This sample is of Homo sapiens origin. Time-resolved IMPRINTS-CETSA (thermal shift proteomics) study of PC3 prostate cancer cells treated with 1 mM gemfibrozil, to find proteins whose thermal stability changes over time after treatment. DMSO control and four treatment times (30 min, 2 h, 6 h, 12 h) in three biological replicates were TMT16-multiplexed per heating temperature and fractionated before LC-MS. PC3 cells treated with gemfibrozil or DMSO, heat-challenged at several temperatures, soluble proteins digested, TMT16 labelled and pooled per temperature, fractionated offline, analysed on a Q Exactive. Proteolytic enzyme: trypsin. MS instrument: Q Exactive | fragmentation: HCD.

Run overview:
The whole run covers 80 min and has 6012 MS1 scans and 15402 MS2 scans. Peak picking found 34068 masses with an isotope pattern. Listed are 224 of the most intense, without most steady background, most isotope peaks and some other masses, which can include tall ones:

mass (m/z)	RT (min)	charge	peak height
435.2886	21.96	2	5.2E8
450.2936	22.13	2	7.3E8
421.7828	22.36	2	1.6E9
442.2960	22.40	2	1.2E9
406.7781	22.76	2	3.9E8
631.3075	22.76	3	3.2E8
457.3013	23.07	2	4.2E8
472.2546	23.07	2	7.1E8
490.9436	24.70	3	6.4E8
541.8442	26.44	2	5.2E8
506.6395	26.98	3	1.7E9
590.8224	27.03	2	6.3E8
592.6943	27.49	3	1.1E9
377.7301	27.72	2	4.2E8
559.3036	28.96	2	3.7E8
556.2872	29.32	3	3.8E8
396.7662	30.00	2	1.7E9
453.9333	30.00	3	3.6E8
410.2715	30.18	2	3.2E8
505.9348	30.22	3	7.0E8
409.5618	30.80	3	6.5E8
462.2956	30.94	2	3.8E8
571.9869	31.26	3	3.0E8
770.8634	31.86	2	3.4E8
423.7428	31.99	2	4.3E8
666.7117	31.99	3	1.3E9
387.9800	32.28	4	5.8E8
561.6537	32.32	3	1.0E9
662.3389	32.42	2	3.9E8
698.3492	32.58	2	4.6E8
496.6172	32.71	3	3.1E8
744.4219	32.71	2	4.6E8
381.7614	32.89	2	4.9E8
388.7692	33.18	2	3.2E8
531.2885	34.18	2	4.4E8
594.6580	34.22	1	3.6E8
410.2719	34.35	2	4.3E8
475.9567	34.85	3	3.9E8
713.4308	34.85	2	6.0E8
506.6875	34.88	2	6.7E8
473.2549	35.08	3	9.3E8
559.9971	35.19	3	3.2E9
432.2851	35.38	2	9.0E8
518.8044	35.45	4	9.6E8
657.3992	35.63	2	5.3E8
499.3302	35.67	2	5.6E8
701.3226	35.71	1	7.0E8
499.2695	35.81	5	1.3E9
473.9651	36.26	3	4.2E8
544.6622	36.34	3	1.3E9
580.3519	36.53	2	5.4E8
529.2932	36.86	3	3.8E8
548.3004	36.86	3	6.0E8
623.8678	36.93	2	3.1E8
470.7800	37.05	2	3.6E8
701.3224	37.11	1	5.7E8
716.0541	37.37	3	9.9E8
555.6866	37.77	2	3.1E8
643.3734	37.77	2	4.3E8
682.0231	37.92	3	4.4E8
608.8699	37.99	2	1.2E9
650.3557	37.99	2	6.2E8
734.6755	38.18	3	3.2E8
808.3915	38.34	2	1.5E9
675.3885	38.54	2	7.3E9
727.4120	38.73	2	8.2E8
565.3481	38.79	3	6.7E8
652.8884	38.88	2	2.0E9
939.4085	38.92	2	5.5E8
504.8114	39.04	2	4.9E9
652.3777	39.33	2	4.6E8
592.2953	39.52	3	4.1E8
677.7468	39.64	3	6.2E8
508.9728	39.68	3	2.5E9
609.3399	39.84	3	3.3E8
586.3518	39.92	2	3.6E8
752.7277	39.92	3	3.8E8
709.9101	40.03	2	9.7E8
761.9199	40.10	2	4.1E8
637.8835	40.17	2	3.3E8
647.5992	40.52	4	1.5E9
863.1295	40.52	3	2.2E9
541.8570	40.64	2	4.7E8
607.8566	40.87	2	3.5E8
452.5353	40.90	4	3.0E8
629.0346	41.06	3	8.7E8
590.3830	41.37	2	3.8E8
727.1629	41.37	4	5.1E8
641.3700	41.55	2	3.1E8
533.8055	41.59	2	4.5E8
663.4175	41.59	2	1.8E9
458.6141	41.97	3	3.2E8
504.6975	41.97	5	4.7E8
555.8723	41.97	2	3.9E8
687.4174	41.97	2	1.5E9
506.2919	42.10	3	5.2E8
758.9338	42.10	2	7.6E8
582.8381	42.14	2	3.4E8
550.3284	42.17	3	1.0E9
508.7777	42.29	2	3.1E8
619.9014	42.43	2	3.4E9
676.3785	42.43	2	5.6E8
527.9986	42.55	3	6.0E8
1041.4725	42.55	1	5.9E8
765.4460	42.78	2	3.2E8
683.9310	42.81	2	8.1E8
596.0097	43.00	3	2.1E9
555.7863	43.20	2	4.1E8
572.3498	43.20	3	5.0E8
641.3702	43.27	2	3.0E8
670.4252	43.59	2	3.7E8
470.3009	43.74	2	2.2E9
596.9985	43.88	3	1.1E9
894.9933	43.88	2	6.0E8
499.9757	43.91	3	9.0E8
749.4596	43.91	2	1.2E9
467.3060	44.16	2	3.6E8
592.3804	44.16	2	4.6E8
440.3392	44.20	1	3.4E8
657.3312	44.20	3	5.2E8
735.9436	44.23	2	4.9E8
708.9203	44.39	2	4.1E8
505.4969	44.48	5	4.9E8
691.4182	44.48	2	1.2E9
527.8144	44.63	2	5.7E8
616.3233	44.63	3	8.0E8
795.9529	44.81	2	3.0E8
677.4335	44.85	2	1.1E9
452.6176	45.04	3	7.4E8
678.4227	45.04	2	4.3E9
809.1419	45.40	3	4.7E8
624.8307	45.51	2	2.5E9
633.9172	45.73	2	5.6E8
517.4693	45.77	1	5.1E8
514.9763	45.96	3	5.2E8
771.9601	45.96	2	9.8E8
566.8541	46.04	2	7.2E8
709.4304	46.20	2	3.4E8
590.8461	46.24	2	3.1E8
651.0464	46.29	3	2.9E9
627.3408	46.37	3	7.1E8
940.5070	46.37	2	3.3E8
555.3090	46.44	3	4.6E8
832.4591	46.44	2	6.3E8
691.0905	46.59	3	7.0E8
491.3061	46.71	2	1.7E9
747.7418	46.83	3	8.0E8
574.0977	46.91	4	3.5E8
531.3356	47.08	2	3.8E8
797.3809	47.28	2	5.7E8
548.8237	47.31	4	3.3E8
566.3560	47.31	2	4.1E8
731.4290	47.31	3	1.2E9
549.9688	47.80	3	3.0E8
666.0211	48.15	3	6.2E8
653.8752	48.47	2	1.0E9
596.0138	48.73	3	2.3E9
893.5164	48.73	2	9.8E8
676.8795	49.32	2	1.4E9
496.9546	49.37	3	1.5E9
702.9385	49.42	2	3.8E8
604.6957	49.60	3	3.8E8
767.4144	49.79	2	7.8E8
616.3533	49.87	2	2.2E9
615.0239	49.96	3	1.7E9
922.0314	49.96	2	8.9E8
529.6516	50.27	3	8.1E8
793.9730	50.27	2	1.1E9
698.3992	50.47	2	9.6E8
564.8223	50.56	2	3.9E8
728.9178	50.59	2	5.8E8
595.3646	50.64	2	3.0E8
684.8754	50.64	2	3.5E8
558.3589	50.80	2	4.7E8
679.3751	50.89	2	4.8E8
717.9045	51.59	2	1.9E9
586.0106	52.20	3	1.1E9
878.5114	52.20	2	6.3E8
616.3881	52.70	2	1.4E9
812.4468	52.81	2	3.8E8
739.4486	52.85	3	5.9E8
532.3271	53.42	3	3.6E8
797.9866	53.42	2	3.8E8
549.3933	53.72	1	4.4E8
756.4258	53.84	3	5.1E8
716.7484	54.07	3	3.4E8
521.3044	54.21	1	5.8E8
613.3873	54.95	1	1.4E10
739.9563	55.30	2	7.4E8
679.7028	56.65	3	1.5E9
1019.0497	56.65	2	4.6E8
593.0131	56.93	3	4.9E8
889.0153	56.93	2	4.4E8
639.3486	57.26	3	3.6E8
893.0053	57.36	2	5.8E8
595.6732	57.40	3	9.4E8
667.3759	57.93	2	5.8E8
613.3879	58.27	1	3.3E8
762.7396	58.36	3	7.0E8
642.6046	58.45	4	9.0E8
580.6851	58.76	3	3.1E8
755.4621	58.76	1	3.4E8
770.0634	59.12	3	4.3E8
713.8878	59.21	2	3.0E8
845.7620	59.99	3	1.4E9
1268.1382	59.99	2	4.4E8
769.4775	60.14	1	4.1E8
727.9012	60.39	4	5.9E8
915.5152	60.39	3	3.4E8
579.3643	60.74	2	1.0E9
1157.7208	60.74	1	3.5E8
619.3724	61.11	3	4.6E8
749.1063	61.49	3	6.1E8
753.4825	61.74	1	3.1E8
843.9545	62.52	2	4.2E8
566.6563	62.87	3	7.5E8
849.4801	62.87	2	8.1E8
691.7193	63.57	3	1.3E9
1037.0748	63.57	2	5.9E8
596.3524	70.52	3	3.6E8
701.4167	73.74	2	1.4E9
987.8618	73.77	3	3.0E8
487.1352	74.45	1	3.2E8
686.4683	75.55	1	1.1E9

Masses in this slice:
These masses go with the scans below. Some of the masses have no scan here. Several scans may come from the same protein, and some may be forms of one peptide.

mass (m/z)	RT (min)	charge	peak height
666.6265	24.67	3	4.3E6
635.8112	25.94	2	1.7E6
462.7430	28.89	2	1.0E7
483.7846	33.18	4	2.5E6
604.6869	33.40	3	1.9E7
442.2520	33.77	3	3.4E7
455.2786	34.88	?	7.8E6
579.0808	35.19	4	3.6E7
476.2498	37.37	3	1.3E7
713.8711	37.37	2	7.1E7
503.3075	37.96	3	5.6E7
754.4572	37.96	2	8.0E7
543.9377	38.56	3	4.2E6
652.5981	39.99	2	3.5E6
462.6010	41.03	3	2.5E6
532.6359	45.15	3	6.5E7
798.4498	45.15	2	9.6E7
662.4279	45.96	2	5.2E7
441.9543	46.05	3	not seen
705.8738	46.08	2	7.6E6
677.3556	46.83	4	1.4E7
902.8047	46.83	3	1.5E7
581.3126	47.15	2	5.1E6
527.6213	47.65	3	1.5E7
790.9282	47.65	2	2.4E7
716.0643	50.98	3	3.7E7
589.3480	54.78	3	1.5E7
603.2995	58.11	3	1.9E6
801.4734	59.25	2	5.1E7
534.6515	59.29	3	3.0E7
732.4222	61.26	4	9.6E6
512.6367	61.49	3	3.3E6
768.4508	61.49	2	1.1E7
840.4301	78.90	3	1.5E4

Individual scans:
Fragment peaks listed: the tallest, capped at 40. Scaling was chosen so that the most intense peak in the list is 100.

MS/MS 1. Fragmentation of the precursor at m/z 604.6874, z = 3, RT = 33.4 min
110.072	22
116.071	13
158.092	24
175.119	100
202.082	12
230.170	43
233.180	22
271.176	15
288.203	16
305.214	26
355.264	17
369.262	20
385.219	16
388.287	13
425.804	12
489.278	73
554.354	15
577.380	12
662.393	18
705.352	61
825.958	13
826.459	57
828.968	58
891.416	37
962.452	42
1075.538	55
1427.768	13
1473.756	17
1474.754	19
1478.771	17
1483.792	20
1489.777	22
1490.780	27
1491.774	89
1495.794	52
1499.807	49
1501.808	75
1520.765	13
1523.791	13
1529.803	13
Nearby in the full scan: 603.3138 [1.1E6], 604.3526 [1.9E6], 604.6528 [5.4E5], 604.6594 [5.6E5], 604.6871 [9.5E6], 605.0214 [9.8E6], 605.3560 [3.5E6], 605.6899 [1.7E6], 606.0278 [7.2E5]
Assignments:
y1 +R: 175.119
y2 +L: 288.203
y4 +SN: 489.278
y6 +SE: 705.352
y8 +GE: 891.416
y9 +A: 962.452
y10 +L: 1075.538
b1^2 +[TMTpro]-K[TMTpro]: 369.262
b2^2 +L: 425.804
b5^2 +AGE: 554.354
b7^2 +SE: 662.393
y1-NH3: 158.092
y2-NH3: 271.176
y3-NH3: 385.219
internal SN: 202.082
whole tag: 305.214
Top candidate: [TMTpro]-K[TMTpro]LAGESESNLR
P(correct): 99%
Protein: Transitional endoplasmic reticulum ATPase (VCP, P55072)

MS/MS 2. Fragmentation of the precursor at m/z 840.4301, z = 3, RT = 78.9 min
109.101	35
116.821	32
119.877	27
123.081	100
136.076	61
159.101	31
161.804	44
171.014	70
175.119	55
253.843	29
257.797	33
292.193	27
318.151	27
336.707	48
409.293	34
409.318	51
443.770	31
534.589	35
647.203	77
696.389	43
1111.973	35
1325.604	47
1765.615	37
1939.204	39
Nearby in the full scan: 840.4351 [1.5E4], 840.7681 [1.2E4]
Assignments: nothing assigned
Top candidate: unassigned

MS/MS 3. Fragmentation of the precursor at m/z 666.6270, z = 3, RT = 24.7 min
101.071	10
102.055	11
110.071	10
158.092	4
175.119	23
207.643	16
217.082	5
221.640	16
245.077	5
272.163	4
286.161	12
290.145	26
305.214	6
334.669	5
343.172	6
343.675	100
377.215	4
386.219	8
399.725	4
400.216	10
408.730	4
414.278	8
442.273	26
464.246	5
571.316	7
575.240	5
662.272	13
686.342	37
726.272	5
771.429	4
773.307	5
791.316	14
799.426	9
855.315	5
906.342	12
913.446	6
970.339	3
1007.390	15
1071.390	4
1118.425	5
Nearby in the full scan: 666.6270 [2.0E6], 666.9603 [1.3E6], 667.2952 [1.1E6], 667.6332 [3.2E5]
Assignments:
y1 +R: 175.119
y2 +D: 290.145
y6: 726.272
y7 +E: 855.315
y8 +D: 970.339
y9 +T: 1071.390
b1 +[TMTpro]-H: 442.273
b1^2: 221.640
b2 +E: 571.316
b2^2: 286.161
b3 +D: 686.342
b3^2: 343.675
b4 +L: 799.426
b4^2: 400.216
b5^2 +Q: 464.246
y1-NH3: 158.092
y5-CH4SO: 575.240
y6-CH4SO: 662.272
y7-CH4SO: 791.316
y8-CH4SO: 906.342
y9-CH4SO: 1007.390
b3-H2O^2: 334.669
a1: 414.278
a4: 771.429
internal TD: 217.082
internal ED: 245.077
Imm-Q: 101.071
Imm-E: 102.055
Imm-H: 110.071
whole tag: 305.214
Top candidate: [TMTpro]-HEDLQTDESSM[Oxidation]DDR
P(correct): 99%
Protein: Ran-binding protein 10 (RANBP10, Q6VN20)

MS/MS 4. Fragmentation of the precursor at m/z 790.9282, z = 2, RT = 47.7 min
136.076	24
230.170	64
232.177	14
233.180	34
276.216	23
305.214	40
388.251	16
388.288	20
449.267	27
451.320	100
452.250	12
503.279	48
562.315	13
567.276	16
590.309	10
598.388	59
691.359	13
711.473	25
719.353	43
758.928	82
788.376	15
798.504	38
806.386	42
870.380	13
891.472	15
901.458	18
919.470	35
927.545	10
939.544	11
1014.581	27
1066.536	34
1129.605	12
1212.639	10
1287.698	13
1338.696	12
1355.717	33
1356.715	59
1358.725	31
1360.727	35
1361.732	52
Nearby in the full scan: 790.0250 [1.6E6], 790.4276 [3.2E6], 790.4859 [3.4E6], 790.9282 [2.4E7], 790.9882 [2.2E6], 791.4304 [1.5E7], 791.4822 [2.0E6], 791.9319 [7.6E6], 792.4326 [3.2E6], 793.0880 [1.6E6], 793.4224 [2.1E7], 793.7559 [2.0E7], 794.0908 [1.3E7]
Assignments:
y1 +K[TMTpro]: 451.320
y2 +F: 598.388
y3 +L: 711.473
y4 +S: 798.504
y5 +E: 927.545
y6 +S: 1014.581
y7 +D: 1129.605
b1 +[TMTpro]-M[Oxidation]: 452.250
b2 +D: 567.276
b5 +SES: 870.380
b2-CH4SO: 503.279
b3-CH4SO: 590.309
b4-CH4SO: 719.353
b5-CH4SO: 806.386
b6-CH4SO: 919.470
b7-CH4SO: 1066.536
parent-CH4SO^2: 758.928
whole tag: 305.214
Top candidate: [TMTpro]-M[Oxidation]DSESLFK[TMTpro]
P(correct): 99%
Protein: Mannose-1-phosphate guanylyltransferase regulatory subunit alpha (GMPPA, Q96IJ6)

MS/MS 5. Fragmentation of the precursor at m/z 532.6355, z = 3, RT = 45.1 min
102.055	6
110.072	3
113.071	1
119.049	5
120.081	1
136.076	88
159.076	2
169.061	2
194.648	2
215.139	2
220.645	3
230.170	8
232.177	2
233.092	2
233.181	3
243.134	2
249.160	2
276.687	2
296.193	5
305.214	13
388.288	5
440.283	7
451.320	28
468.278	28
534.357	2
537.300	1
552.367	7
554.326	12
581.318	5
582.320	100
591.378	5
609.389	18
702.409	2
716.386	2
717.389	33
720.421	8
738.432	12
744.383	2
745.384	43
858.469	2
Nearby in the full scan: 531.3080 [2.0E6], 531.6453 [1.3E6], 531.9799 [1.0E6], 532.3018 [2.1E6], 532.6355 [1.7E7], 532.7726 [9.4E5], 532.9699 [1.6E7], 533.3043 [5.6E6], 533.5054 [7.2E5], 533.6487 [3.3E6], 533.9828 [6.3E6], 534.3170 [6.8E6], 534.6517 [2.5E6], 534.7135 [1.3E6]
Assignments:
y1 +K[TMTpro]: 451.320
y2 +T: 552.367
y2^2: 276.687
y3 +G: 609.389
y4 +E: 738.432
b1 +[TMTpro]-Y: 468.278
b2 +N: 582.320
b3 +Y: 745.384
b4 +I: 858.469
y2-H2O: 534.357
y3-H2O: 591.378
y3-H2O^2: 296.193
y4-H2O: 720.421
a1: 440.283
a2: 554.326
a3: 717.389
internal GT: 159.076
internal IE-CO: 215.139
internal IE: 243.134
Imm-E: 102.055
Imm-Y: 136.076
whole tag: 305.214
Top candidate: [TMTpro]-YNYIEGTK[TMTpro]
P(correct): 99%
Protein: Cytosolic non-specific dipeptidase (CNDP2, Q96KP4)

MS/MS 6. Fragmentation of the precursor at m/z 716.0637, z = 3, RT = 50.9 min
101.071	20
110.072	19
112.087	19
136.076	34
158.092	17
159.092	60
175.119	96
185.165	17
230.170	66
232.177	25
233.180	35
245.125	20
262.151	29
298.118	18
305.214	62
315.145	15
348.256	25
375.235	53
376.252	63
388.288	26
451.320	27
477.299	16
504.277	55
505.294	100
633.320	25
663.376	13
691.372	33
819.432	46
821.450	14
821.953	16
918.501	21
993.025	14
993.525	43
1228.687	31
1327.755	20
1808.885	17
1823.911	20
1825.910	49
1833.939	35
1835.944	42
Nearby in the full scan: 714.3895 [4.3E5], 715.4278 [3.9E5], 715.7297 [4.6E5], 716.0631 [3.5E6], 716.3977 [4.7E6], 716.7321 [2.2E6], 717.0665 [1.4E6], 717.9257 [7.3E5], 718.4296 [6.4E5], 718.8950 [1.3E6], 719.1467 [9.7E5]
Assignments:
y1 +R: 175.119
y2 +S: 262.151
y3 +I: 375.235
y4 +E: 504.277
y5 +E: 633.320
y7 +YK[TMTpro]: 1228.687
y8 +V: 1327.755
y10^2 +WQ: 821.450
b1 +[TMTpro]-A: 376.252
b2 +E: 505.294
b3 +W: 691.372
b4 +Q: 819.432
b5 +V: 918.501
b8^2 +YK[TMTpro]E: 821.953
y1-NH3: 158.092
y2-NH3: 245.125
a1: 348.256
a2: 477.299
a3: 663.376
internal WQ: 315.145
Imm-Q: 101.071
Imm-R-NH3: 112.087
Imm-Y: 136.076
Imm-W: 159.092
whole tag: 305.214
Top candidate: [TMTpro]-AEWQVYK[TMTpro]EEISR
P(correct): 99%
Protein: Transcription factor A, mitochondrial (TFAM, Q00059)

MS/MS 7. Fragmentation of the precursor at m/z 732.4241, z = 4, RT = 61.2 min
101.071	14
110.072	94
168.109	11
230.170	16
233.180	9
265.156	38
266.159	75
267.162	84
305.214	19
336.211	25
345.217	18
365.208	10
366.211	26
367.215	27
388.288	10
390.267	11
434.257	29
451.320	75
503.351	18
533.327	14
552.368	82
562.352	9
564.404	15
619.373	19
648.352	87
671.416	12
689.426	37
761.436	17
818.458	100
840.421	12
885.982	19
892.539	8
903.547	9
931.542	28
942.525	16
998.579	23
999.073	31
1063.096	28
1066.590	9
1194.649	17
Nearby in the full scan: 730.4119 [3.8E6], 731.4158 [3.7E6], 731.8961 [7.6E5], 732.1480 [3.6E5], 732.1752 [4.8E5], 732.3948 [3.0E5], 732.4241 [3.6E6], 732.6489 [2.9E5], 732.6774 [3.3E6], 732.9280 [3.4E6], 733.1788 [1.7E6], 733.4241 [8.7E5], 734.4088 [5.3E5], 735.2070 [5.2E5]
Assignments:
y1 +K[TMTpro]: 451.320
y2 +T: 552.368
y3 +H: 689.426
y3^2: 345.217
y13^2: 892.539
y15^2 +PD: 998.579
b1 +[TMTpro]-E: 434.257
b2 +V: 533.327
b3 +D: 648.352
b4 +I: 761.436
b5 +G: 818.458
b6 +I: 931.542
b14^2: 885.982
b15^2 +I: 942.525
b16^2 +L: 999.073
b17^2 +Q: 1063.096
y3-H2O: 671.416
y3-H2O^2: 336.211
a6: 903.547
Imm-Q: 101.071
Imm-H: 110.072
whole tag: 305.214
Top candidate: [TMTpro]-EVDIGIPDATGRLEILQIHTK[TMTpro]
P(correct): 99%
Protein: Transitional endoplasmic reticulum ATPase (VCP, P55072)

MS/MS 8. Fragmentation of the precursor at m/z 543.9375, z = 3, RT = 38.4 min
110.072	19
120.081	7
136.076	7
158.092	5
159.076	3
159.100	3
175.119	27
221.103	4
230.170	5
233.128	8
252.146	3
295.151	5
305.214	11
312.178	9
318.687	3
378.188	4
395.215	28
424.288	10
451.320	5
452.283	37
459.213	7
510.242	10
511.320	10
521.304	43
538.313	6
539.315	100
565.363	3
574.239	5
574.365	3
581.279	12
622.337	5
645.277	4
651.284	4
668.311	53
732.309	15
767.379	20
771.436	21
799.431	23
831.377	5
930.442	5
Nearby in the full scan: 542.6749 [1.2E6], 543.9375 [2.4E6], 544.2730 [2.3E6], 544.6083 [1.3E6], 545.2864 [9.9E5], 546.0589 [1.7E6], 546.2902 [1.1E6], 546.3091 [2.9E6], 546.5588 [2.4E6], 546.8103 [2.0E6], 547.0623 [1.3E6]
Assignments:
y1 +R: 175.119
y2 +H: 312.178
y3 +M[Oxidation]: 459.213
y4 +D: 574.239
y5 +A: 645.277
y6 +S: 732.309
y7 +V: 831.377
b1 +[TMTpro]-F: 452.283
b2 +S: 539.315
b4 +PY: 799.431
y1-NH3: 158.092
y2-NH3: 295.151
y3-CH4SO: 395.215
y4-CH4SO: 510.242
y5-CH4SO: 581.279
y6-CH4SO: 668.311
y7-CH4SO: 767.379
y8-CH4SO: 930.442
b2-H2O: 521.304
a1: 424.288
a2: 511.320
a4: 771.436
internal SA: 159.076
Imm-H: 110.072
Imm-F: 120.081
Imm-Y: 136.076
whole tag: 305.214
Top candidate: [TMTpro]-FSPYVSADM[Oxidation]HR
P(correct): 99%
Protein: COP9 signalosome complex subunit 1 (GPS1, Q13098)

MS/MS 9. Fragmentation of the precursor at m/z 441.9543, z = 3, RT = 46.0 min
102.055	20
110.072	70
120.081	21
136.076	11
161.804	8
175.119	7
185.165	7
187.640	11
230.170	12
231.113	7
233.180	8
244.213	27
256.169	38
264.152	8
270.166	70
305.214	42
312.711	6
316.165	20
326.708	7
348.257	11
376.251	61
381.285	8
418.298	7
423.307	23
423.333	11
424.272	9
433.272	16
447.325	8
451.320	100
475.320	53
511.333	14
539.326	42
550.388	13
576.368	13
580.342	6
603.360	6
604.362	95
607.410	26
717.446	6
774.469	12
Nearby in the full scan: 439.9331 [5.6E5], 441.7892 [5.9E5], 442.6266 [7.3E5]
Assignments:
y1 +K[TMTpro]: 451.320
y2 +V: 550.388
y3 +G: 607.410
b1 +[TMTpro]-A: 376.251
b2 +V: 475.320
b3 +E: 604.362
b4 +I: 717.446
b5 +G: 774.469
a1: 348.257
a2: 447.325
a3: 576.368
Imm-E: 102.055
whole tag: 305.214
Top candidate: [TMTpro]-AVEIGVK[TMTpro]
P(correct): 95%
Protein: Deoxyribonuclease TATDN1 (TATDN1, Q6P1N9) (or a close relative)

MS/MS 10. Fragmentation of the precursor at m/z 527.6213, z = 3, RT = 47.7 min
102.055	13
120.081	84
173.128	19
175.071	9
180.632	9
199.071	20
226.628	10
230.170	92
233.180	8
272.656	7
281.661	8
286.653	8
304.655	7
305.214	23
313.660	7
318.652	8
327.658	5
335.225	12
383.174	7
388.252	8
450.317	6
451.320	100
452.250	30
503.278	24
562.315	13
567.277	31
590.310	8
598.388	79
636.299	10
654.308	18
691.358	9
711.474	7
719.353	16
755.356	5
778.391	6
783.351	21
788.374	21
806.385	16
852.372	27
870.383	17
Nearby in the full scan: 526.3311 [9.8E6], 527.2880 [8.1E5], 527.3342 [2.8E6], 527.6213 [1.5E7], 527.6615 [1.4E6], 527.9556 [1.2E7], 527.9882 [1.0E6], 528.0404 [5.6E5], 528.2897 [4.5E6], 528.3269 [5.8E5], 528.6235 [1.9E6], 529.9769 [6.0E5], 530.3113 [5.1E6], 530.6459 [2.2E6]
Same neutral mass as scan 4, at another charge and at about the same time. The peaks in common include scan 4's b1, b2, b5, y1, y2 and y3.
Assignments:
y1 +K[TMTpro]: 451.320
y2 +F: 598.388
y3 +L: 711.474
b1 +[TMTpro]-M[Oxidation]: 452.250
b2 +D: 567.277
b3 +S: 654.308
b4 +E: 783.351
b5 +S: 870.383
b2-CH4SO: 503.278
b3-CH4SO: 590.310
b3-H2O: 636.299
b4-CH4SO: 719.353
b5-CH4SO: 806.385
b5-H2O: 852.372
a4: 755.356
Imm-E: 102.055
Imm-F: 120.081
whole tag: 305.214
Top candidate: [TMTpro]-M[Oxidation]DSESLFK[TMTpro]
P(correct): 99%
Protein: Mannose-1-phosphate guanylyltransferase regulatory subunit alpha (GMPPA, Q96IJ6)

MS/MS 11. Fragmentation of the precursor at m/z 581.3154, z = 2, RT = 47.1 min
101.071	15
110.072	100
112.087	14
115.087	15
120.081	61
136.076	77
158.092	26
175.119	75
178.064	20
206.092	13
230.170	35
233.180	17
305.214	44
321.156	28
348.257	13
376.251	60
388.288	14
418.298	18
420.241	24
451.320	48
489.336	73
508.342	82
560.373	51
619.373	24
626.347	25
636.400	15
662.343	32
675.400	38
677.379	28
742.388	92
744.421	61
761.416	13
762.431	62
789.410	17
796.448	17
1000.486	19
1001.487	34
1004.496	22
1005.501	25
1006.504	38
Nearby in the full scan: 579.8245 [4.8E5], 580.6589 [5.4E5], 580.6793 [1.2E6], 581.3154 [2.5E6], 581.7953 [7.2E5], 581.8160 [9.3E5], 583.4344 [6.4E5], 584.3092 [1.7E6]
Assignments:
y1 +R: 175.119
y6: 742.388
b1 +[TMTpro]-D: 420.241
b4 +LSG: 677.379
y1-NH3: 158.092
y2-NH3: 321.156
Imm-R-NH3: 112.087
Imm-F: 120.081
Imm-Y: 136.076
whole tag: 305.214
Top candidate: [TMTpro]-DLSGFYR
P(correct): 95%
Protein: Nuclear speckle splicing regulatory protein 1 (NSRP1, Q9H0G5)

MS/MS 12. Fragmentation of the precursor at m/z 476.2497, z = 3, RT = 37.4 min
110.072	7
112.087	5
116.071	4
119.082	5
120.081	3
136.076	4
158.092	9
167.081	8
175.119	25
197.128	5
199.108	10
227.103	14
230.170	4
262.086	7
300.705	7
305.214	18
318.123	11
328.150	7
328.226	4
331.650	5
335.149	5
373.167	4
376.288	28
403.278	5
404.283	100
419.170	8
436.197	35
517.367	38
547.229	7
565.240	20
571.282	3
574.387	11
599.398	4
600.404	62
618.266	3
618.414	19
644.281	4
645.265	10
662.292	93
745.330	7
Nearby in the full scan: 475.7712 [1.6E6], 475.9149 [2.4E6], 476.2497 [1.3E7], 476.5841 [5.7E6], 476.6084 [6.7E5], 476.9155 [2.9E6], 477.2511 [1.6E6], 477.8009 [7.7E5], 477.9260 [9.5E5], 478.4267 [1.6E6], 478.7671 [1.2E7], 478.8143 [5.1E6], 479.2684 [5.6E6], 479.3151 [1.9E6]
Assignments:
y1 +R: 175.119
y2 +C[Carbamidomethyl]: 335.149
y3 +T: 436.197
y4 +E: 565.240
y5 +P: 662.292
y5^2: 331.650
b1 +[TMTpro]-V: 404.283
b2 +L: 517.367
b3 +T: 618.414
y1-NH3: 158.092
y2-NH3: 318.123
y3-NH3: 419.170
y4-H2O: 547.229
y5-H2O: 644.281
y5-NH3: 645.265
y6-CH4SO: 745.330
b3-H2O: 600.404
a1: 376.288
internal PE-CO: 199.108
internal PE: 227.103
internal TC[Carbamidomethyl]: 262.086
internal PET: 328.150
Imm-R-NH3: 112.087
whole tag: 305.214
Top candidate: [TMTpro]-VLTM[Oxidation]PETC[Carbamidomethyl]R
P(correct): 99%
Protein: 26S proteasome non-ATPase regulatory subunit 1 (PSMD1, Q99460)

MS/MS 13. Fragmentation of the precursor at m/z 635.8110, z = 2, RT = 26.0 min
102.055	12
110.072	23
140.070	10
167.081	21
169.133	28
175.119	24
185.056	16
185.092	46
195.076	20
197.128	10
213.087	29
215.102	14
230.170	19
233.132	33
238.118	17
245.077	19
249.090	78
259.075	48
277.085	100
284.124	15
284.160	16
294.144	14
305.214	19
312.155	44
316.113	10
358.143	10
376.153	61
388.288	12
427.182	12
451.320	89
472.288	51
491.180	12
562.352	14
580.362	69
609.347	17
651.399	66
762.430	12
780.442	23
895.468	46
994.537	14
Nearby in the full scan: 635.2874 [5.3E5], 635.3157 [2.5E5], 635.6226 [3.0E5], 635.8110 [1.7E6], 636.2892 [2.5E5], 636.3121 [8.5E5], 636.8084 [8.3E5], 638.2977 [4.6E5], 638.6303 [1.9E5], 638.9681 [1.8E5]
Assignments:
y1 +K[TMTpro]: 451.320
y2 +E: 580.362
y3 +A: 651.399
y4 +E: 780.442
y5 +D: 895.468
y6 +V: 994.537
b2 +M[Oxidation]E: 277.085
b3 +V: 376.153
b4 +D: 491.180
y2-H2O: 562.352
y4-H2O: 762.430
b2-CH4SO: 213.087
b2-H2O: 259.075
b3-CH4SO: 312.155
b3-H2O: 358.143
b4-CH4SO: 427.182
a2: 249.090
internal VD: 215.102
internal DE: 245.077
internal DEA: 316.113
Imm-E: 102.055
whole tag: 305.214
Top candidate: M[Oxidation]EVDEAEK[TMTpro]
P(correct): 99%
Protein: 26S proteasome non-ATPase regulatory subunit 1 (PSMD1, Q99460)

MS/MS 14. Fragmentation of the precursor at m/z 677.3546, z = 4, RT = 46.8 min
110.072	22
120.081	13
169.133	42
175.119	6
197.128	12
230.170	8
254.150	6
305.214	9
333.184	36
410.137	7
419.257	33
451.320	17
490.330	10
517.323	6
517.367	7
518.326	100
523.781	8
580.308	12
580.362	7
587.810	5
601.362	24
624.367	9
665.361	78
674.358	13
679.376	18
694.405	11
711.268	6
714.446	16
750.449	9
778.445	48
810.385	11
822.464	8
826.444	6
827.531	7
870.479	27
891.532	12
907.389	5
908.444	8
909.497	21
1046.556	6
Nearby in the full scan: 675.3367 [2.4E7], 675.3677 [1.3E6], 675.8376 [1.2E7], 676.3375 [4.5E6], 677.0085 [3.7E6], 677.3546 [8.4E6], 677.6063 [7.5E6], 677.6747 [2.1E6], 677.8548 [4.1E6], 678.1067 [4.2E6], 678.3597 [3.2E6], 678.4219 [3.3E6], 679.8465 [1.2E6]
Assignments:
y1 +K[TMTpro]: 451.320
y2 +E: 580.362
y3 +N: 694.405
y4 +Q: 822.464
y5 +S: 909.497
y6 +H: 1046.556
y6^2: 523.781
y8^2 +GA: 587.810
y13^2: 810.385
y15^2 +PV: 908.444
b1 +[TMTpro]-N: 419.257
b2 +V: 518.326
b3 +M[Oxidation]: 665.361
b4 +L: 778.445
b5 +L: 891.532
b3-CH4SO: 601.362
b4-CH4SO: 714.446
b5-CH4SO: 827.531
a2: 490.330
a4: 750.449
internal PV-CO: 169.133
internal PV: 197.128
internal PVG: 254.150
Imm-H: 110.072
whole tag: 305.214
Top candidate: [TMTpro]-NVM[Oxidation]LLPVGSADDGAHSQNEK[TMTpro]
P(correct): 99%
Protein: Cytosolic non-specific dipeptidase (CNDP2, Q96KP4)

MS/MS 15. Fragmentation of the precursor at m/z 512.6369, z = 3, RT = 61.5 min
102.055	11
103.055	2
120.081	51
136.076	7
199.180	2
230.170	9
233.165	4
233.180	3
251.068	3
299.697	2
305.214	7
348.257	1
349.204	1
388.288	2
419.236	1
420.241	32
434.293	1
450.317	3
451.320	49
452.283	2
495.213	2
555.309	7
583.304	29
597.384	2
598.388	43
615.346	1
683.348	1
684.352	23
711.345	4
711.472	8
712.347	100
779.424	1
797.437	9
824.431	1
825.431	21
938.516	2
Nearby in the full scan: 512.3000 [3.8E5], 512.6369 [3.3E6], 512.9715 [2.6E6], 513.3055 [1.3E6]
Assignments:
y1 +K[TMTpro]: 451.320
y2 +F: 598.388
y2^2: 299.697
y3 +L: 711.472
b1 +[TMTpro]-D: 420.241
b2 +Y: 583.304
b3 +E: 712.347
b4 +I: 825.431
b5 +L: 938.516
y1-NH3: 434.293
a2: 555.309
a3: 684.352
a4: 797.437
Imm-E: 102.055
Imm-F: 120.081
Imm-Y: 136.076
whole tag: 305.214
Top candidate: [TMTpro]-DYEILFK[TMTpro]
P(correct): 99%
Protein: Gamma-glutamyl hydrolase (GGH, Q92820)

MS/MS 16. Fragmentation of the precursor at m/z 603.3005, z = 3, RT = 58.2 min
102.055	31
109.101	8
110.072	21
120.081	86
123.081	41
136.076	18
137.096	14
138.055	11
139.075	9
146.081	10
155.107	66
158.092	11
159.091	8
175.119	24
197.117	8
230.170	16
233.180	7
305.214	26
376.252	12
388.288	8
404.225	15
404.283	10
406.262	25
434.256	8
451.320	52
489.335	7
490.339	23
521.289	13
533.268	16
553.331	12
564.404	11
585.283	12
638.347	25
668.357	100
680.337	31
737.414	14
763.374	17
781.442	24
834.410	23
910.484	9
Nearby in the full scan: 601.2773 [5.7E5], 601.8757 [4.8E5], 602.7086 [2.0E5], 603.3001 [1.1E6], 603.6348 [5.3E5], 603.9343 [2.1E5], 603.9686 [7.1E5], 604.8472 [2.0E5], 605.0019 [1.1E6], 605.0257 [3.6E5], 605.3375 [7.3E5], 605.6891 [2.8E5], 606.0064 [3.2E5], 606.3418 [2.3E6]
Assignments:
y1 +R: 175.119
y3 +QT: 404.225
y4 +E: 533.268
y5 +F: 680.337
b1 +[TMTpro]-T: 406.262
b2 +F: 553.331
b3 +D: 668.357
b4 +L: 781.442
b5 +E: 910.484
y1-NH3: 158.092
y6-CH4SO: 763.374
y7-CH4SO: 834.410
Imm-E: 102.055
Imm-F: 120.081
whole tag: 305.214
Top candidate: [TMTpro]-TFDLEAM[Oxidation]FEQTR
P(correct): 99%
Protein: WD repeat-containing protein 70 (WDR70, Q9NW82)

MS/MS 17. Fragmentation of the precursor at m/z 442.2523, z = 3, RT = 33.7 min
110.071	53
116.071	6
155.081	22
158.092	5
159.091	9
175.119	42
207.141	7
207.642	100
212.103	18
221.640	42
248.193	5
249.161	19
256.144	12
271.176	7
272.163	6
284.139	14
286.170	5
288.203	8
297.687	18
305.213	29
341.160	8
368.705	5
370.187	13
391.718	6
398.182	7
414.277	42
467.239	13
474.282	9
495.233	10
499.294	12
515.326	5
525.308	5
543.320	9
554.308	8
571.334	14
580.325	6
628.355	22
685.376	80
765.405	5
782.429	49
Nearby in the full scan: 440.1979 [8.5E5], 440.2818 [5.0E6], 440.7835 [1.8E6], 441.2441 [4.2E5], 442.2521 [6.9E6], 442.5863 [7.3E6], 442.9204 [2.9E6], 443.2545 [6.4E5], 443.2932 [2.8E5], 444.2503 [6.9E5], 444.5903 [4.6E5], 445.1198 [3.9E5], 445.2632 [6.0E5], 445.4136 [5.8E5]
Assignments:
y1 +R: 175.119
y2 +I: 288.203
y3 +W: 474.282
y4 +P: 571.334
y4^2: 286.170
y5 +G: 628.355
y6 +G: 685.376
y7 +P: 782.429
y7^2: 391.718
b1^2 +[TMTpro]-H: 221.640
b2 +T: 543.320
b2^2: 272.163
y1-NH3: 158.092
y2-NH3: 271.176
y4-NH3: 554.308
y7-NH3: 765.405
b2-H2O: 525.308
b5-H2O^2: 368.705
a1: 414.277
a2: 515.326
internal PG: 155.081
internal PGG: 212.103
internal PW-CO: 256.144
internal PW: 284.139
internal GPW: 341.160
internal GGPW: 398.182
internal PGGPW: 495.233
Imm-H: 110.071
Imm-W: 159.091
whole tag: 305.213
Top candidate: [TMTpro]-HTPGGPWIR
P(correct): 99%
Protein: Mannose-1-phosphate guanylyltransferase regulatory subunit alpha (GMPPA, Q96IJ6)

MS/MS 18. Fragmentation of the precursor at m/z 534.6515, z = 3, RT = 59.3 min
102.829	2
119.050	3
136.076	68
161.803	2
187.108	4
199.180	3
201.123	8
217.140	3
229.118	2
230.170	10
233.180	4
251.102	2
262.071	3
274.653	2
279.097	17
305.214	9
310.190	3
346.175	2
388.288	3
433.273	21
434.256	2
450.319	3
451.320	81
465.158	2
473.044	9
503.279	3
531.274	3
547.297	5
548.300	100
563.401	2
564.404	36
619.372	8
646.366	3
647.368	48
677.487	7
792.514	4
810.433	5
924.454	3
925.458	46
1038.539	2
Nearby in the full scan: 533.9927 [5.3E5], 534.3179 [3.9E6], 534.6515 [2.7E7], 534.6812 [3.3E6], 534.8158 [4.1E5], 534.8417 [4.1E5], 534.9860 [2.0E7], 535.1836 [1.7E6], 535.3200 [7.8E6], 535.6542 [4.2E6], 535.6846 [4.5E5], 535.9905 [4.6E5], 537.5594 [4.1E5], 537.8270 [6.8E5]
Assignments:
y1 +K[TMTpro]: 451.320
y2 +L: 564.404
y3 +L: 677.487
y4 +D: 792.514
b1 +[TMTpro]-Q: 433.273
b2 +D: 548.300
b3 +V: 647.368
b4 +Y: 810.433
b5 +D: 925.458
b6 +L: 1038.539
b2-NH3: 531.274
a3: 619.372
internal DL-CO: 201.123
internal DL: 229.118
internal YD-CO: 251.102
internal YD: 279.097
Imm-Y: 136.076
whole tag: 305.214
Top candidate: [TMTpro]-QDVYDLLK[TMTpro]
P(correct): 99%
Protein: 26S proteasome non-ATPase regulatory subunit 1 (PSMD1, Q99460)

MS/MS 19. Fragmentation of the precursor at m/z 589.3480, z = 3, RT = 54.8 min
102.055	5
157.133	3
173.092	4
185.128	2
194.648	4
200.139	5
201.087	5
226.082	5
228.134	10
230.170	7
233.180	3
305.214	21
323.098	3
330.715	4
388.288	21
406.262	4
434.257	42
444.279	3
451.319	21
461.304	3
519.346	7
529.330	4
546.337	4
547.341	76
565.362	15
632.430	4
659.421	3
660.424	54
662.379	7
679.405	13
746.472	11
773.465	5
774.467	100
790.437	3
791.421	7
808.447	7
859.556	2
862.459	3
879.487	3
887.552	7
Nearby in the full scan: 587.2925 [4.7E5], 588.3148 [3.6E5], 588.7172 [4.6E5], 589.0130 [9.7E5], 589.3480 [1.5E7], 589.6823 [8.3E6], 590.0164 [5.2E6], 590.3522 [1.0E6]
Assignments:
y1 +K[TMTpro]: 451.319
y2 +N: 565.362
y3 +N: 679.405
y4 +E: 808.447
y5 +A: 879.487
b1 +[TMTpro]-E: 434.257
b2 +L: 547.341
b3 +L: 660.424
b4 +N: 774.467
b5 +L: 887.552
y3-NH3: 662.379
y4-H2O: 790.437
y4-NH3: 791.421
y5-NH3: 862.459
b2-H2O: 529.330
a1: 406.262
a2: 519.346
a3: 632.430
a4: 746.472
a5: 859.556
internal LA-CO: 157.133
internal AE-CO: 173.092
internal LA: 185.128
internal LN-CO: 200.139
internal AE: 201.087
internal LN: 228.134
Imm-E: 102.055
whole tag: 305.214
Top candidate: [TMTpro]-ELLNLAENNK[TMTpro]
P(correct): 99%
Protein: Deoxyribonuclease TATDN1 (TATDN1, Q6P1N9)

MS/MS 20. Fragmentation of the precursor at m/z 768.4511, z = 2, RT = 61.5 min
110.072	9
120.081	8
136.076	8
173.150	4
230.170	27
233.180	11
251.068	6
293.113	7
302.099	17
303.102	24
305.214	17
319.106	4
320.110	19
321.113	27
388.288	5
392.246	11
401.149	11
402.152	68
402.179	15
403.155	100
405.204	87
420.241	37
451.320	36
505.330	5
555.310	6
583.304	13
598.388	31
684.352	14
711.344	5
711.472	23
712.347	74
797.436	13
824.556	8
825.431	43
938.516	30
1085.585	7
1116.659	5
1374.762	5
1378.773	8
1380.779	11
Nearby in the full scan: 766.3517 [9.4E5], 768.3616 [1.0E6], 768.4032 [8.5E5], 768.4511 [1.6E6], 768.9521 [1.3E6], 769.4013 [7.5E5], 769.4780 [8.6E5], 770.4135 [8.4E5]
The same neutral mass as scan 15, at another charge and at about the same time. The peaks in common include scan 15's b1, b2, b3, b4, b5, y1, y2 and y3.
Assignments:
y1 +K[TMTpro]: 451.320
y2 +F: 598.388
y3 +L: 711.472
y4 +I: 824.556
y6 +YE: 1116.659
b1 +[TMTpro]-D: 420.241
b2 +Y: 583.304
b3 +E: 712.347
b4 +I: 825.431
b5 +L: 938.516
b6 +F: 1085.585
a1: 392.246
a2: 555.310
a3: 684.352
a4: 797.436
internal YE: 293.113
Imm-F: 120.081
Imm-Y: 136.076
whole tag: 305.214
Top candidate: [TMTpro]-DYEILFK[TMTpro]
P(correct): 99%
Protein: Gamma-glutamyl hydrolase (GGH, Q92820)

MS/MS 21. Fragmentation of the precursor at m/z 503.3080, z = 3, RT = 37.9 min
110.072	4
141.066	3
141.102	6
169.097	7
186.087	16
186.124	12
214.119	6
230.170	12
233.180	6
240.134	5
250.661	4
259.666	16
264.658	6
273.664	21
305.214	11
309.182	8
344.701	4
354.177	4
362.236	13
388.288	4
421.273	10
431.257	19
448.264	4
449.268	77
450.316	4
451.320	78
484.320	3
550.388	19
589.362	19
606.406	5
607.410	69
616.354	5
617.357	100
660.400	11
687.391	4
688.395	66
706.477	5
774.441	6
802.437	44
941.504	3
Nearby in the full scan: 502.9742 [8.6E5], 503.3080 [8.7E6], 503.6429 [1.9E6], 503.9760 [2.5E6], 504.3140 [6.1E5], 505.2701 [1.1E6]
Assignments:
y1 +K[TMTpro]: 451.320
y2 +V: 550.388
y3 +G: 607.410
y4 +V: 706.477
b1 +[TMTpro]-G: 362.236
b2 +S: 449.268
b4 +PA: 617.357
b5 +A: 688.395
b6 +N: 802.437
b2-H2O: 431.257
b8-NH3: 941.504
a2: 421.273
a4: 589.362
a5: 660.400
a6: 774.441
internal PA-CO: 141.102
internal PA: 169.097
internal AN: 186.087
internal NV-CO: 186.124
internal NV: 214.119
internal PAA: 240.134
internal PAAN: 354.177
whole tag: 305.214
Top candidate: [TMTpro]-GSPAANVGVK[TMTpro]
P(correct): 99%
Protein: Transthyretin (TTR, O46375, Bos taurus), a common contaminant

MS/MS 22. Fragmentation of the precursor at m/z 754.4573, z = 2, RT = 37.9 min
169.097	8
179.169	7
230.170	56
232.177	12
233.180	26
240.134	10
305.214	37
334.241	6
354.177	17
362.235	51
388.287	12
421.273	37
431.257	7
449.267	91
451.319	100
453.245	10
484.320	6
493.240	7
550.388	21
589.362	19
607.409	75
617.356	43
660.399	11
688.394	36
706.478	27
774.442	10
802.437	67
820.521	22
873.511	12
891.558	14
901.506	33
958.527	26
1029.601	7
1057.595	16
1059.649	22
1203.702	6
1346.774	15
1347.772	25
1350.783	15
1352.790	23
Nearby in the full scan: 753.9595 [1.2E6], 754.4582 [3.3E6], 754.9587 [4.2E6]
The same neutral mass as scan 21, at another charge and at about the same time. Recurring here: that scan's b2, b4, b5, b6, y1, y2, y3 and y4.
Assignments:
y1 +K[TMTpro]: 451.319
y2 +V: 550.388
y3 +G: 607.409
y4 +V: 706.478
y5 +N: 820.521
y6 +A: 891.558
y8 +PA: 1059.649
b1 +[TMTpro]-G: 362.235
b2 +S: 449.267
b4 +PA: 617.356
b5 +A: 688.394
b6 +N: 802.437
b7 +V: 901.506
b8 +G: 958.527
b9 +V: 1057.595
b2-H2O: 431.257
a1: 334.241
a2: 421.273
a4: 589.362
a5: 660.399
a6: 774.442
a7: 873.511
a9: 1029.601
internal PA: 169.097
internal PAA: 240.134
internal PAAN: 354.177
internal PAANV: 453.245
whole tag: 305.214
Top candidate: [TMTpro]-GSPAANVGVK[TMTpro]
P(correct): 99%
Protein: Transthyretin (TTR, O46375, Bos taurus), a common contaminant

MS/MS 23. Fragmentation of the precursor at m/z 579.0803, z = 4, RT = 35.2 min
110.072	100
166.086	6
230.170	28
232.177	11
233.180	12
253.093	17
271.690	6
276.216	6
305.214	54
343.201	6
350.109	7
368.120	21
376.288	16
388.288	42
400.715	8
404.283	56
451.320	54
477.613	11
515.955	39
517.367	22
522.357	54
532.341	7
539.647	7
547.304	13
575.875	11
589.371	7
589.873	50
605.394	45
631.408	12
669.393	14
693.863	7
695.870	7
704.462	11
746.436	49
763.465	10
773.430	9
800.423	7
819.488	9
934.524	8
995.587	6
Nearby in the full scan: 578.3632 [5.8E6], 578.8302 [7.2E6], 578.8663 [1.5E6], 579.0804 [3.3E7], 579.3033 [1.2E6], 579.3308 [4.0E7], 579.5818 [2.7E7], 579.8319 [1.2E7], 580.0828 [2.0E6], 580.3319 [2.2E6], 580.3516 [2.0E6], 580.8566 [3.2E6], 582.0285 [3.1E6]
Assignments:
y1 +K[TMTpro]: 451.320
y2 +A: 522.357
y3 +M[Oxidation]: 669.393
b1 +[TMTpro]-V: 404.283
b2 +I: 517.367
b3 +N: 631.408
b4 +D: 746.436
b5^2 +K[TMTpro]: 589.873
b7^3 +HD: 477.613
b8^2 +D: 773.430
b8^3: 515.955
y3-CH4SO: 605.394
y4-CH4SO: 704.462
y5-CH4SO: 819.488
a1: 376.288
internal HD: 253.093
internal HDD: 368.120
internal DK[TMTpro]HD: 800.423
Imm-H: 110.072
whole tag: 305.214
Top candidate: [TMTpro]-VINDK[TMTpro]HDDVM[Oxidation]AK[TMTpro]
P(correct): 99%
Protein: 26S proteasome non-ATPase regulatory subunit 1 (PSMD1, Q99460)

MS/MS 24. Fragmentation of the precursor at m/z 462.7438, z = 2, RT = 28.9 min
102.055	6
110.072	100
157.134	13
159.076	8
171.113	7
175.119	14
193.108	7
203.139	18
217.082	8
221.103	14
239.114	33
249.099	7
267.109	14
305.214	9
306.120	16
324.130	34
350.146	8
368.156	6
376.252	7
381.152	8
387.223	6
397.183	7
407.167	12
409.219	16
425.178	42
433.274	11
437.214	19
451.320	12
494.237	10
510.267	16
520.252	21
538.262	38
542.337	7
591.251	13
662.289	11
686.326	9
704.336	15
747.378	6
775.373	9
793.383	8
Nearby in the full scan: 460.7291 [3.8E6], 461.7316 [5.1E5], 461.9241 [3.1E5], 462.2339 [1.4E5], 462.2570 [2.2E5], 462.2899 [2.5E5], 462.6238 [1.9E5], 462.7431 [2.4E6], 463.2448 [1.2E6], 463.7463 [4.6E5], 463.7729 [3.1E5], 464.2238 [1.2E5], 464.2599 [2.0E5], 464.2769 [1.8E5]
Assignments: nothing assigned
Top candidate: none found

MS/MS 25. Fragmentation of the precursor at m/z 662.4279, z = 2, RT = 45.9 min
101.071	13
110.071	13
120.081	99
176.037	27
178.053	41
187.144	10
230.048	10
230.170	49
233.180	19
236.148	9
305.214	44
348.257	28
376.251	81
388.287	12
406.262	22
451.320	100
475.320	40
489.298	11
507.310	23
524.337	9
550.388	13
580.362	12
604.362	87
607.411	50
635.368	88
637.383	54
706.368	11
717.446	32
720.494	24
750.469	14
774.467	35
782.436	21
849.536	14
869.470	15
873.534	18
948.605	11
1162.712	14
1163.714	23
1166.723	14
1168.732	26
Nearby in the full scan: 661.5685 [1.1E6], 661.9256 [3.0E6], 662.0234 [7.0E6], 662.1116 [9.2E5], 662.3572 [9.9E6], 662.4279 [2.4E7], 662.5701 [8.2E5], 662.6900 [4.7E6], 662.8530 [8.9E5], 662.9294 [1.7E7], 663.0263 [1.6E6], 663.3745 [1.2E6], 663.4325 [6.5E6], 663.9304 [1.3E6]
The same neutral mass as scan 9, at another charge and at about the same time. Shared peaks include that scan's b1, b2, b3, b4, b5, y1, y2 and y3.
Assignments:
y1 +K[TMTpro]: 451.320
y2 +V: 550.388
y3 +G: 607.411
y4 +I: 720.494
y5 +E: 849.536
y6 +V: 948.605
b1 +[TMTpro]-A: 376.251
b2 +V: 475.320
b3 +E: 604.362
b4 +I: 717.446
b5 +G: 774.467
b6 +V: 873.534
a1: 348.257
whole tag: 305.214
Top candidate: [TMTpro]-AVEIGVK[TMTpro]
P(correct): 95%
Protein: Deoxyribonuclease TATDN1 (TATDN1, Q6P1N9) (or a close relative)

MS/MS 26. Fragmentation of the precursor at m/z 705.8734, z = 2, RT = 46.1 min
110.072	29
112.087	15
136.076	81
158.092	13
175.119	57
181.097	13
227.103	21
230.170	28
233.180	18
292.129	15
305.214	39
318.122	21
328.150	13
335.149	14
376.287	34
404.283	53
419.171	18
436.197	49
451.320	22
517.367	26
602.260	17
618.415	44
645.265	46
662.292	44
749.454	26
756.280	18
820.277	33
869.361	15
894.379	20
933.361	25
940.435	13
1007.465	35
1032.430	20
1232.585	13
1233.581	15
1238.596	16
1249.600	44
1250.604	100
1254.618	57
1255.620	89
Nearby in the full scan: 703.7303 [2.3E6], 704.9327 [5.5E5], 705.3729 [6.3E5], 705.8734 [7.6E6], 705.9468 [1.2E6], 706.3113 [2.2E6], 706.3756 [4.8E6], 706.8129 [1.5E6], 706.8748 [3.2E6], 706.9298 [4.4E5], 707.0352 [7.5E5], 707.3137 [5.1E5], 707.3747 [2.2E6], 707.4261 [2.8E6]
Relative to scan 12, this peptide measures about 16.00 Da lighter. Recurring here: that scan's b1, b2, b3, y1, y2, y3 and y5.
Assignments:
y1 +R: 175.119
y2 +C[Carbamidomethyl]: 335.149
y3 +T: 436.197
y5 +PE: 662.292
y7 +TM: 894.379
y8 +L: 1007.465
b1 +[TMTpro]-V: 404.283
b2 +L: 517.367
b3 +T: 618.415
b4 +M: 749.454
y1-NH3: 158.092
y2-NH3: 318.122
y3-NH3: 419.171
y5-NH3: 645.265
a1: 376.287
internal PET: 328.150
Imm-R-NH3: 112.087
whole tag: 305.214
Top candidate: [TMTpro]-VLTMPETC[Carbamidomethyl]R
P(correct): 99%
Protein: 26S proteasome non-ATPase regulatory subunit 1 (PSMD1, Q99460)

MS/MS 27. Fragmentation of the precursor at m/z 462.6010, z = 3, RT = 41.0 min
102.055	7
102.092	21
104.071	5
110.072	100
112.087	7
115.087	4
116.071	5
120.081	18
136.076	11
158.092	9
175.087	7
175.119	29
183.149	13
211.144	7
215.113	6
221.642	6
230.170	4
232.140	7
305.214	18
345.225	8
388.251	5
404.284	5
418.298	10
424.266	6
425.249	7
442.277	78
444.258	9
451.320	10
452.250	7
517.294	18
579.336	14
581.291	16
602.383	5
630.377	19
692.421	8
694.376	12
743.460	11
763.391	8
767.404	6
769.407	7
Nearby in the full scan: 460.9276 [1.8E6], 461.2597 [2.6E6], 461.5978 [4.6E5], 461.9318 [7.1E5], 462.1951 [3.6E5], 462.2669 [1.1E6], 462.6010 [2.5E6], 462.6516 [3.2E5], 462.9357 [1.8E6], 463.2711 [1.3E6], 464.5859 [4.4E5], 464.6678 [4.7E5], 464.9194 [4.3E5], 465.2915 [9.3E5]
Assignments:
y1 +R: 175.119
y2 +G: 232.140
y3 +L: 345.225
y4 +P: 442.277
y4^2: 221.642
y5 +H: 579.336
y6 +L: 692.421
b1 +[TMTpro]-M[Oxidation]: 452.250
b2 +E: 581.291
b3 +L: 694.376
y1-NH3: 158.092
y2-NH3: 215.113
y4-H2O: 424.266
y4-NH3: 425.249
b2-CH4SO: 517.294
b3-CH4SO: 630.377
b4-CH4SO: 743.460
internal PL-CO: 183.149
internal PL: 211.144
Imm-E: 102.055
Imm-H: 110.072
Imm-R-NH3: 112.087
whole tag: 305.214
Top candidate: [TMTpro]-M[Oxidation]ELLHPLGR
P(correct): 99%
Protein: Methylmalonyl-CoA epimerase, mitochondrial (MCEE, Q96PE7)

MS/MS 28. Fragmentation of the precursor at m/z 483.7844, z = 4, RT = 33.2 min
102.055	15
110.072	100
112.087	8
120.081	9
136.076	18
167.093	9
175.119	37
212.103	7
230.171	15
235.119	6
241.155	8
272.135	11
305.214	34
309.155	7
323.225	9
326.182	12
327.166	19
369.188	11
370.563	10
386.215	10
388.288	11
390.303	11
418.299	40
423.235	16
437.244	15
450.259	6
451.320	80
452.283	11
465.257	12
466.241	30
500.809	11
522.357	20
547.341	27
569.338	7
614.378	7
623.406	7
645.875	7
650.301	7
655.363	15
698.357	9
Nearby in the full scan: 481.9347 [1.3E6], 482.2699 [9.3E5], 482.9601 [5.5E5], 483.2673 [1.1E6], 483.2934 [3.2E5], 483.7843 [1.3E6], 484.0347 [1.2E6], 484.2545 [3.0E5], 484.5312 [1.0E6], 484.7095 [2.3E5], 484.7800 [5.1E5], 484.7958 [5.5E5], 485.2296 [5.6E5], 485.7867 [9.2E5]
Assignments:
y1 +K[TMTpro]: 451.320
y2 +A: 522.357
y3 +T: 623.406
b1 +[TMTpro]-L: 418.299
b2 +E: 547.341
b5^2 +LSR: 452.283
b6^2 +P: 500.809
b7^2 +H: 569.338
b9^2 +GD: 655.363
b9^3: 437.244
a1: 390.303
internal PH: 235.119
Imm-E: 102.055
Imm-H: 110.072
Imm-R-NH3: 112.087
whole tag: 305.214
Top candidate: [TMTpro]-LELSRPHGDTAK[TMTpro]
P(correct): 99%
Protein: Gamma-glutamyl hydrolase (GGH, Q92820)

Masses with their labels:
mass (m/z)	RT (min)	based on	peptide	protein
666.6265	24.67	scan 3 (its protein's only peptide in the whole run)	[TMTpro]-HEDLQTDESSM[Oxidation]DDR	RANBP10 (rests on one peptide)
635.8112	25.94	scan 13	M[Oxidation]EVDEAEK[TMTpro]	PSMD1
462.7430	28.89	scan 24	no label	-
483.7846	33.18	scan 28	[TMTpro]-LELSRPHGDTAK[TMTpro]	GGH
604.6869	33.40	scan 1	[TMTpro]-K[TMTpro]LAGESESNLR	VCP
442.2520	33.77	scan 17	[TMTpro]-HTPGGPWIR	GMPPA
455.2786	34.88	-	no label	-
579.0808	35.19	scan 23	[TMTpro]-VINDK[TMTpro]HDDVM[Oxidation]AK[TMTpro]	PSMD1
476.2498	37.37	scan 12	[TMTpro]-VLTM[Oxidation]PETC[Carbamidomethyl]R	PSMD1
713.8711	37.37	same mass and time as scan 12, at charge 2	[TMTpro]-VLTM[Oxidation]PETC[Carbamidomethyl]R	PSMD1
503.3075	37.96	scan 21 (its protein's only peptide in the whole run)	[TMTpro]-GSPAANVGVK[TMTpro]	TTR of Bos taurus, a contaminant (rests on one peptide)
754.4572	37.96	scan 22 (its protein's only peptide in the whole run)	[TMTpro]-GSPAANVGVK[TMTpro]	TTR of Bos taurus, a contaminant (rests on one peptide)
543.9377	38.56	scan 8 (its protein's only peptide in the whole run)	[TMTpro]-FSPYVSADM[Oxidation]HR	GPS1 (rests on one peptide)
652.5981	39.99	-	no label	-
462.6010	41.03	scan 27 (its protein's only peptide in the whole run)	[TMTpro]-M[Oxidation]ELLHPLGR	MCEE (rests on one peptide)
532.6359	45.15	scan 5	[TMTpro]-YNYIEGTK[TMTpro]	CNDP2
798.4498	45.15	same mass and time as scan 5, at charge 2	[TMTpro]-YNYIEGTK[TMTpro]	CNDP2
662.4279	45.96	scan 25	[TMTpro]-AVEIGVK[TMTpro]	TATDN1 (or a close relative)
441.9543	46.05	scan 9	[TMTpro]-AVEIGVK[TMTpro]	TATDN1 (or a close relative)
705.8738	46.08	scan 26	[TMTpro]-VLTMPETC[Carbamidomethyl]R	PSMD1
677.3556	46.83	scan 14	[TMTpro]-NVM[Oxidation]LLPVGSADDGAHSQNEK[TMTpro]	CNDP2
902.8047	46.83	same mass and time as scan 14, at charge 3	[TMTpro]-NVM[Oxidation]LLPVGSADDGAHSQNEK[TMTpro]	CNDP2
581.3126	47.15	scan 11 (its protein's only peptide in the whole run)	[TMTpro]-DLSGFYR	NSRP1 (rests on one peptide)
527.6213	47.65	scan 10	[TMTpro]-M[Oxidation]DSESLFK[TMTpro]	GMPPA
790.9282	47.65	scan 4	[TMTpro]-M[Oxidation]DSESLFK[TMTpro]	GMPPA
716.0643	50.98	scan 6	[TMTpro]-AEWQVYK[TMTpro]EEISR	TFAM
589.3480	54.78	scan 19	[TMTpro]-ELLNLAENNK[TMTpro]	TATDN1
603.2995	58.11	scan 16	[TMTpro]-TFDLEAM[Oxidation]FEQTR	WDR70
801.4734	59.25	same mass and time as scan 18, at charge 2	[TMTpro]-QDVYDLLK[TMTpro]	PSMD1
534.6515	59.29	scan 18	[TMTpro]-QDVYDLLK[TMTpro]	PSMD1
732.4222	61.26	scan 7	[TMTpro]-EVDIGIPDATGRLEILQIHTK[TMTpro]	VCP
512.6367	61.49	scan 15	[TMTpro]-DYEILFK[TMTpro]	GGH
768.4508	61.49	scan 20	[TMTpro]-DYEILFK[TMTpro]	GGH
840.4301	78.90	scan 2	no label	-

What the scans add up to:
- Scans 1 and 7: 2 peptides of Transitional endoplasmic reticulum ATPase (VCP, P55072). These scans cover residues 277-287 and 366-386 of its 806 residues.
- Scans 4, 10 and 17: 2 peptides of Mannose-1-phosphate guanylyltransferase regulatory subunit alpha (GMPPA, Q96IJ6). These scans cover residues 276-284 and 369-376 of its 420 residues.
- Scans 5 and 14: 2 peptides of Cytosolic non-specific dipeptidase (CNDP2, Q96KP4). These scans cover residues 431-450 and 454-461 of its 475 residues.
- Scans 9, 19 and 25: 2 peptides of Deoxyribonuclease TATDN1 (TATDN1, Q6P1N9). These scans cover residues 39-45 and 95-104 of its 297 residues. 1 of the peptides could also come from a close relative.
- Scans 12, 13, 18, 23 and 26: 4 peptides of 26S proteasome non-ATPase regulatory subunit 1 (PSMD1, Q99460). These scans cover residues 491-498, 716-727, 854-861 and 891-899 of its 953 residues.
- Scans 15, 20 and 28: 2 peptides of Gamma-glutamyl hydrolase (GGH, Q92820). These scans cover residues 21-32 and 82-88 of its 318 residues.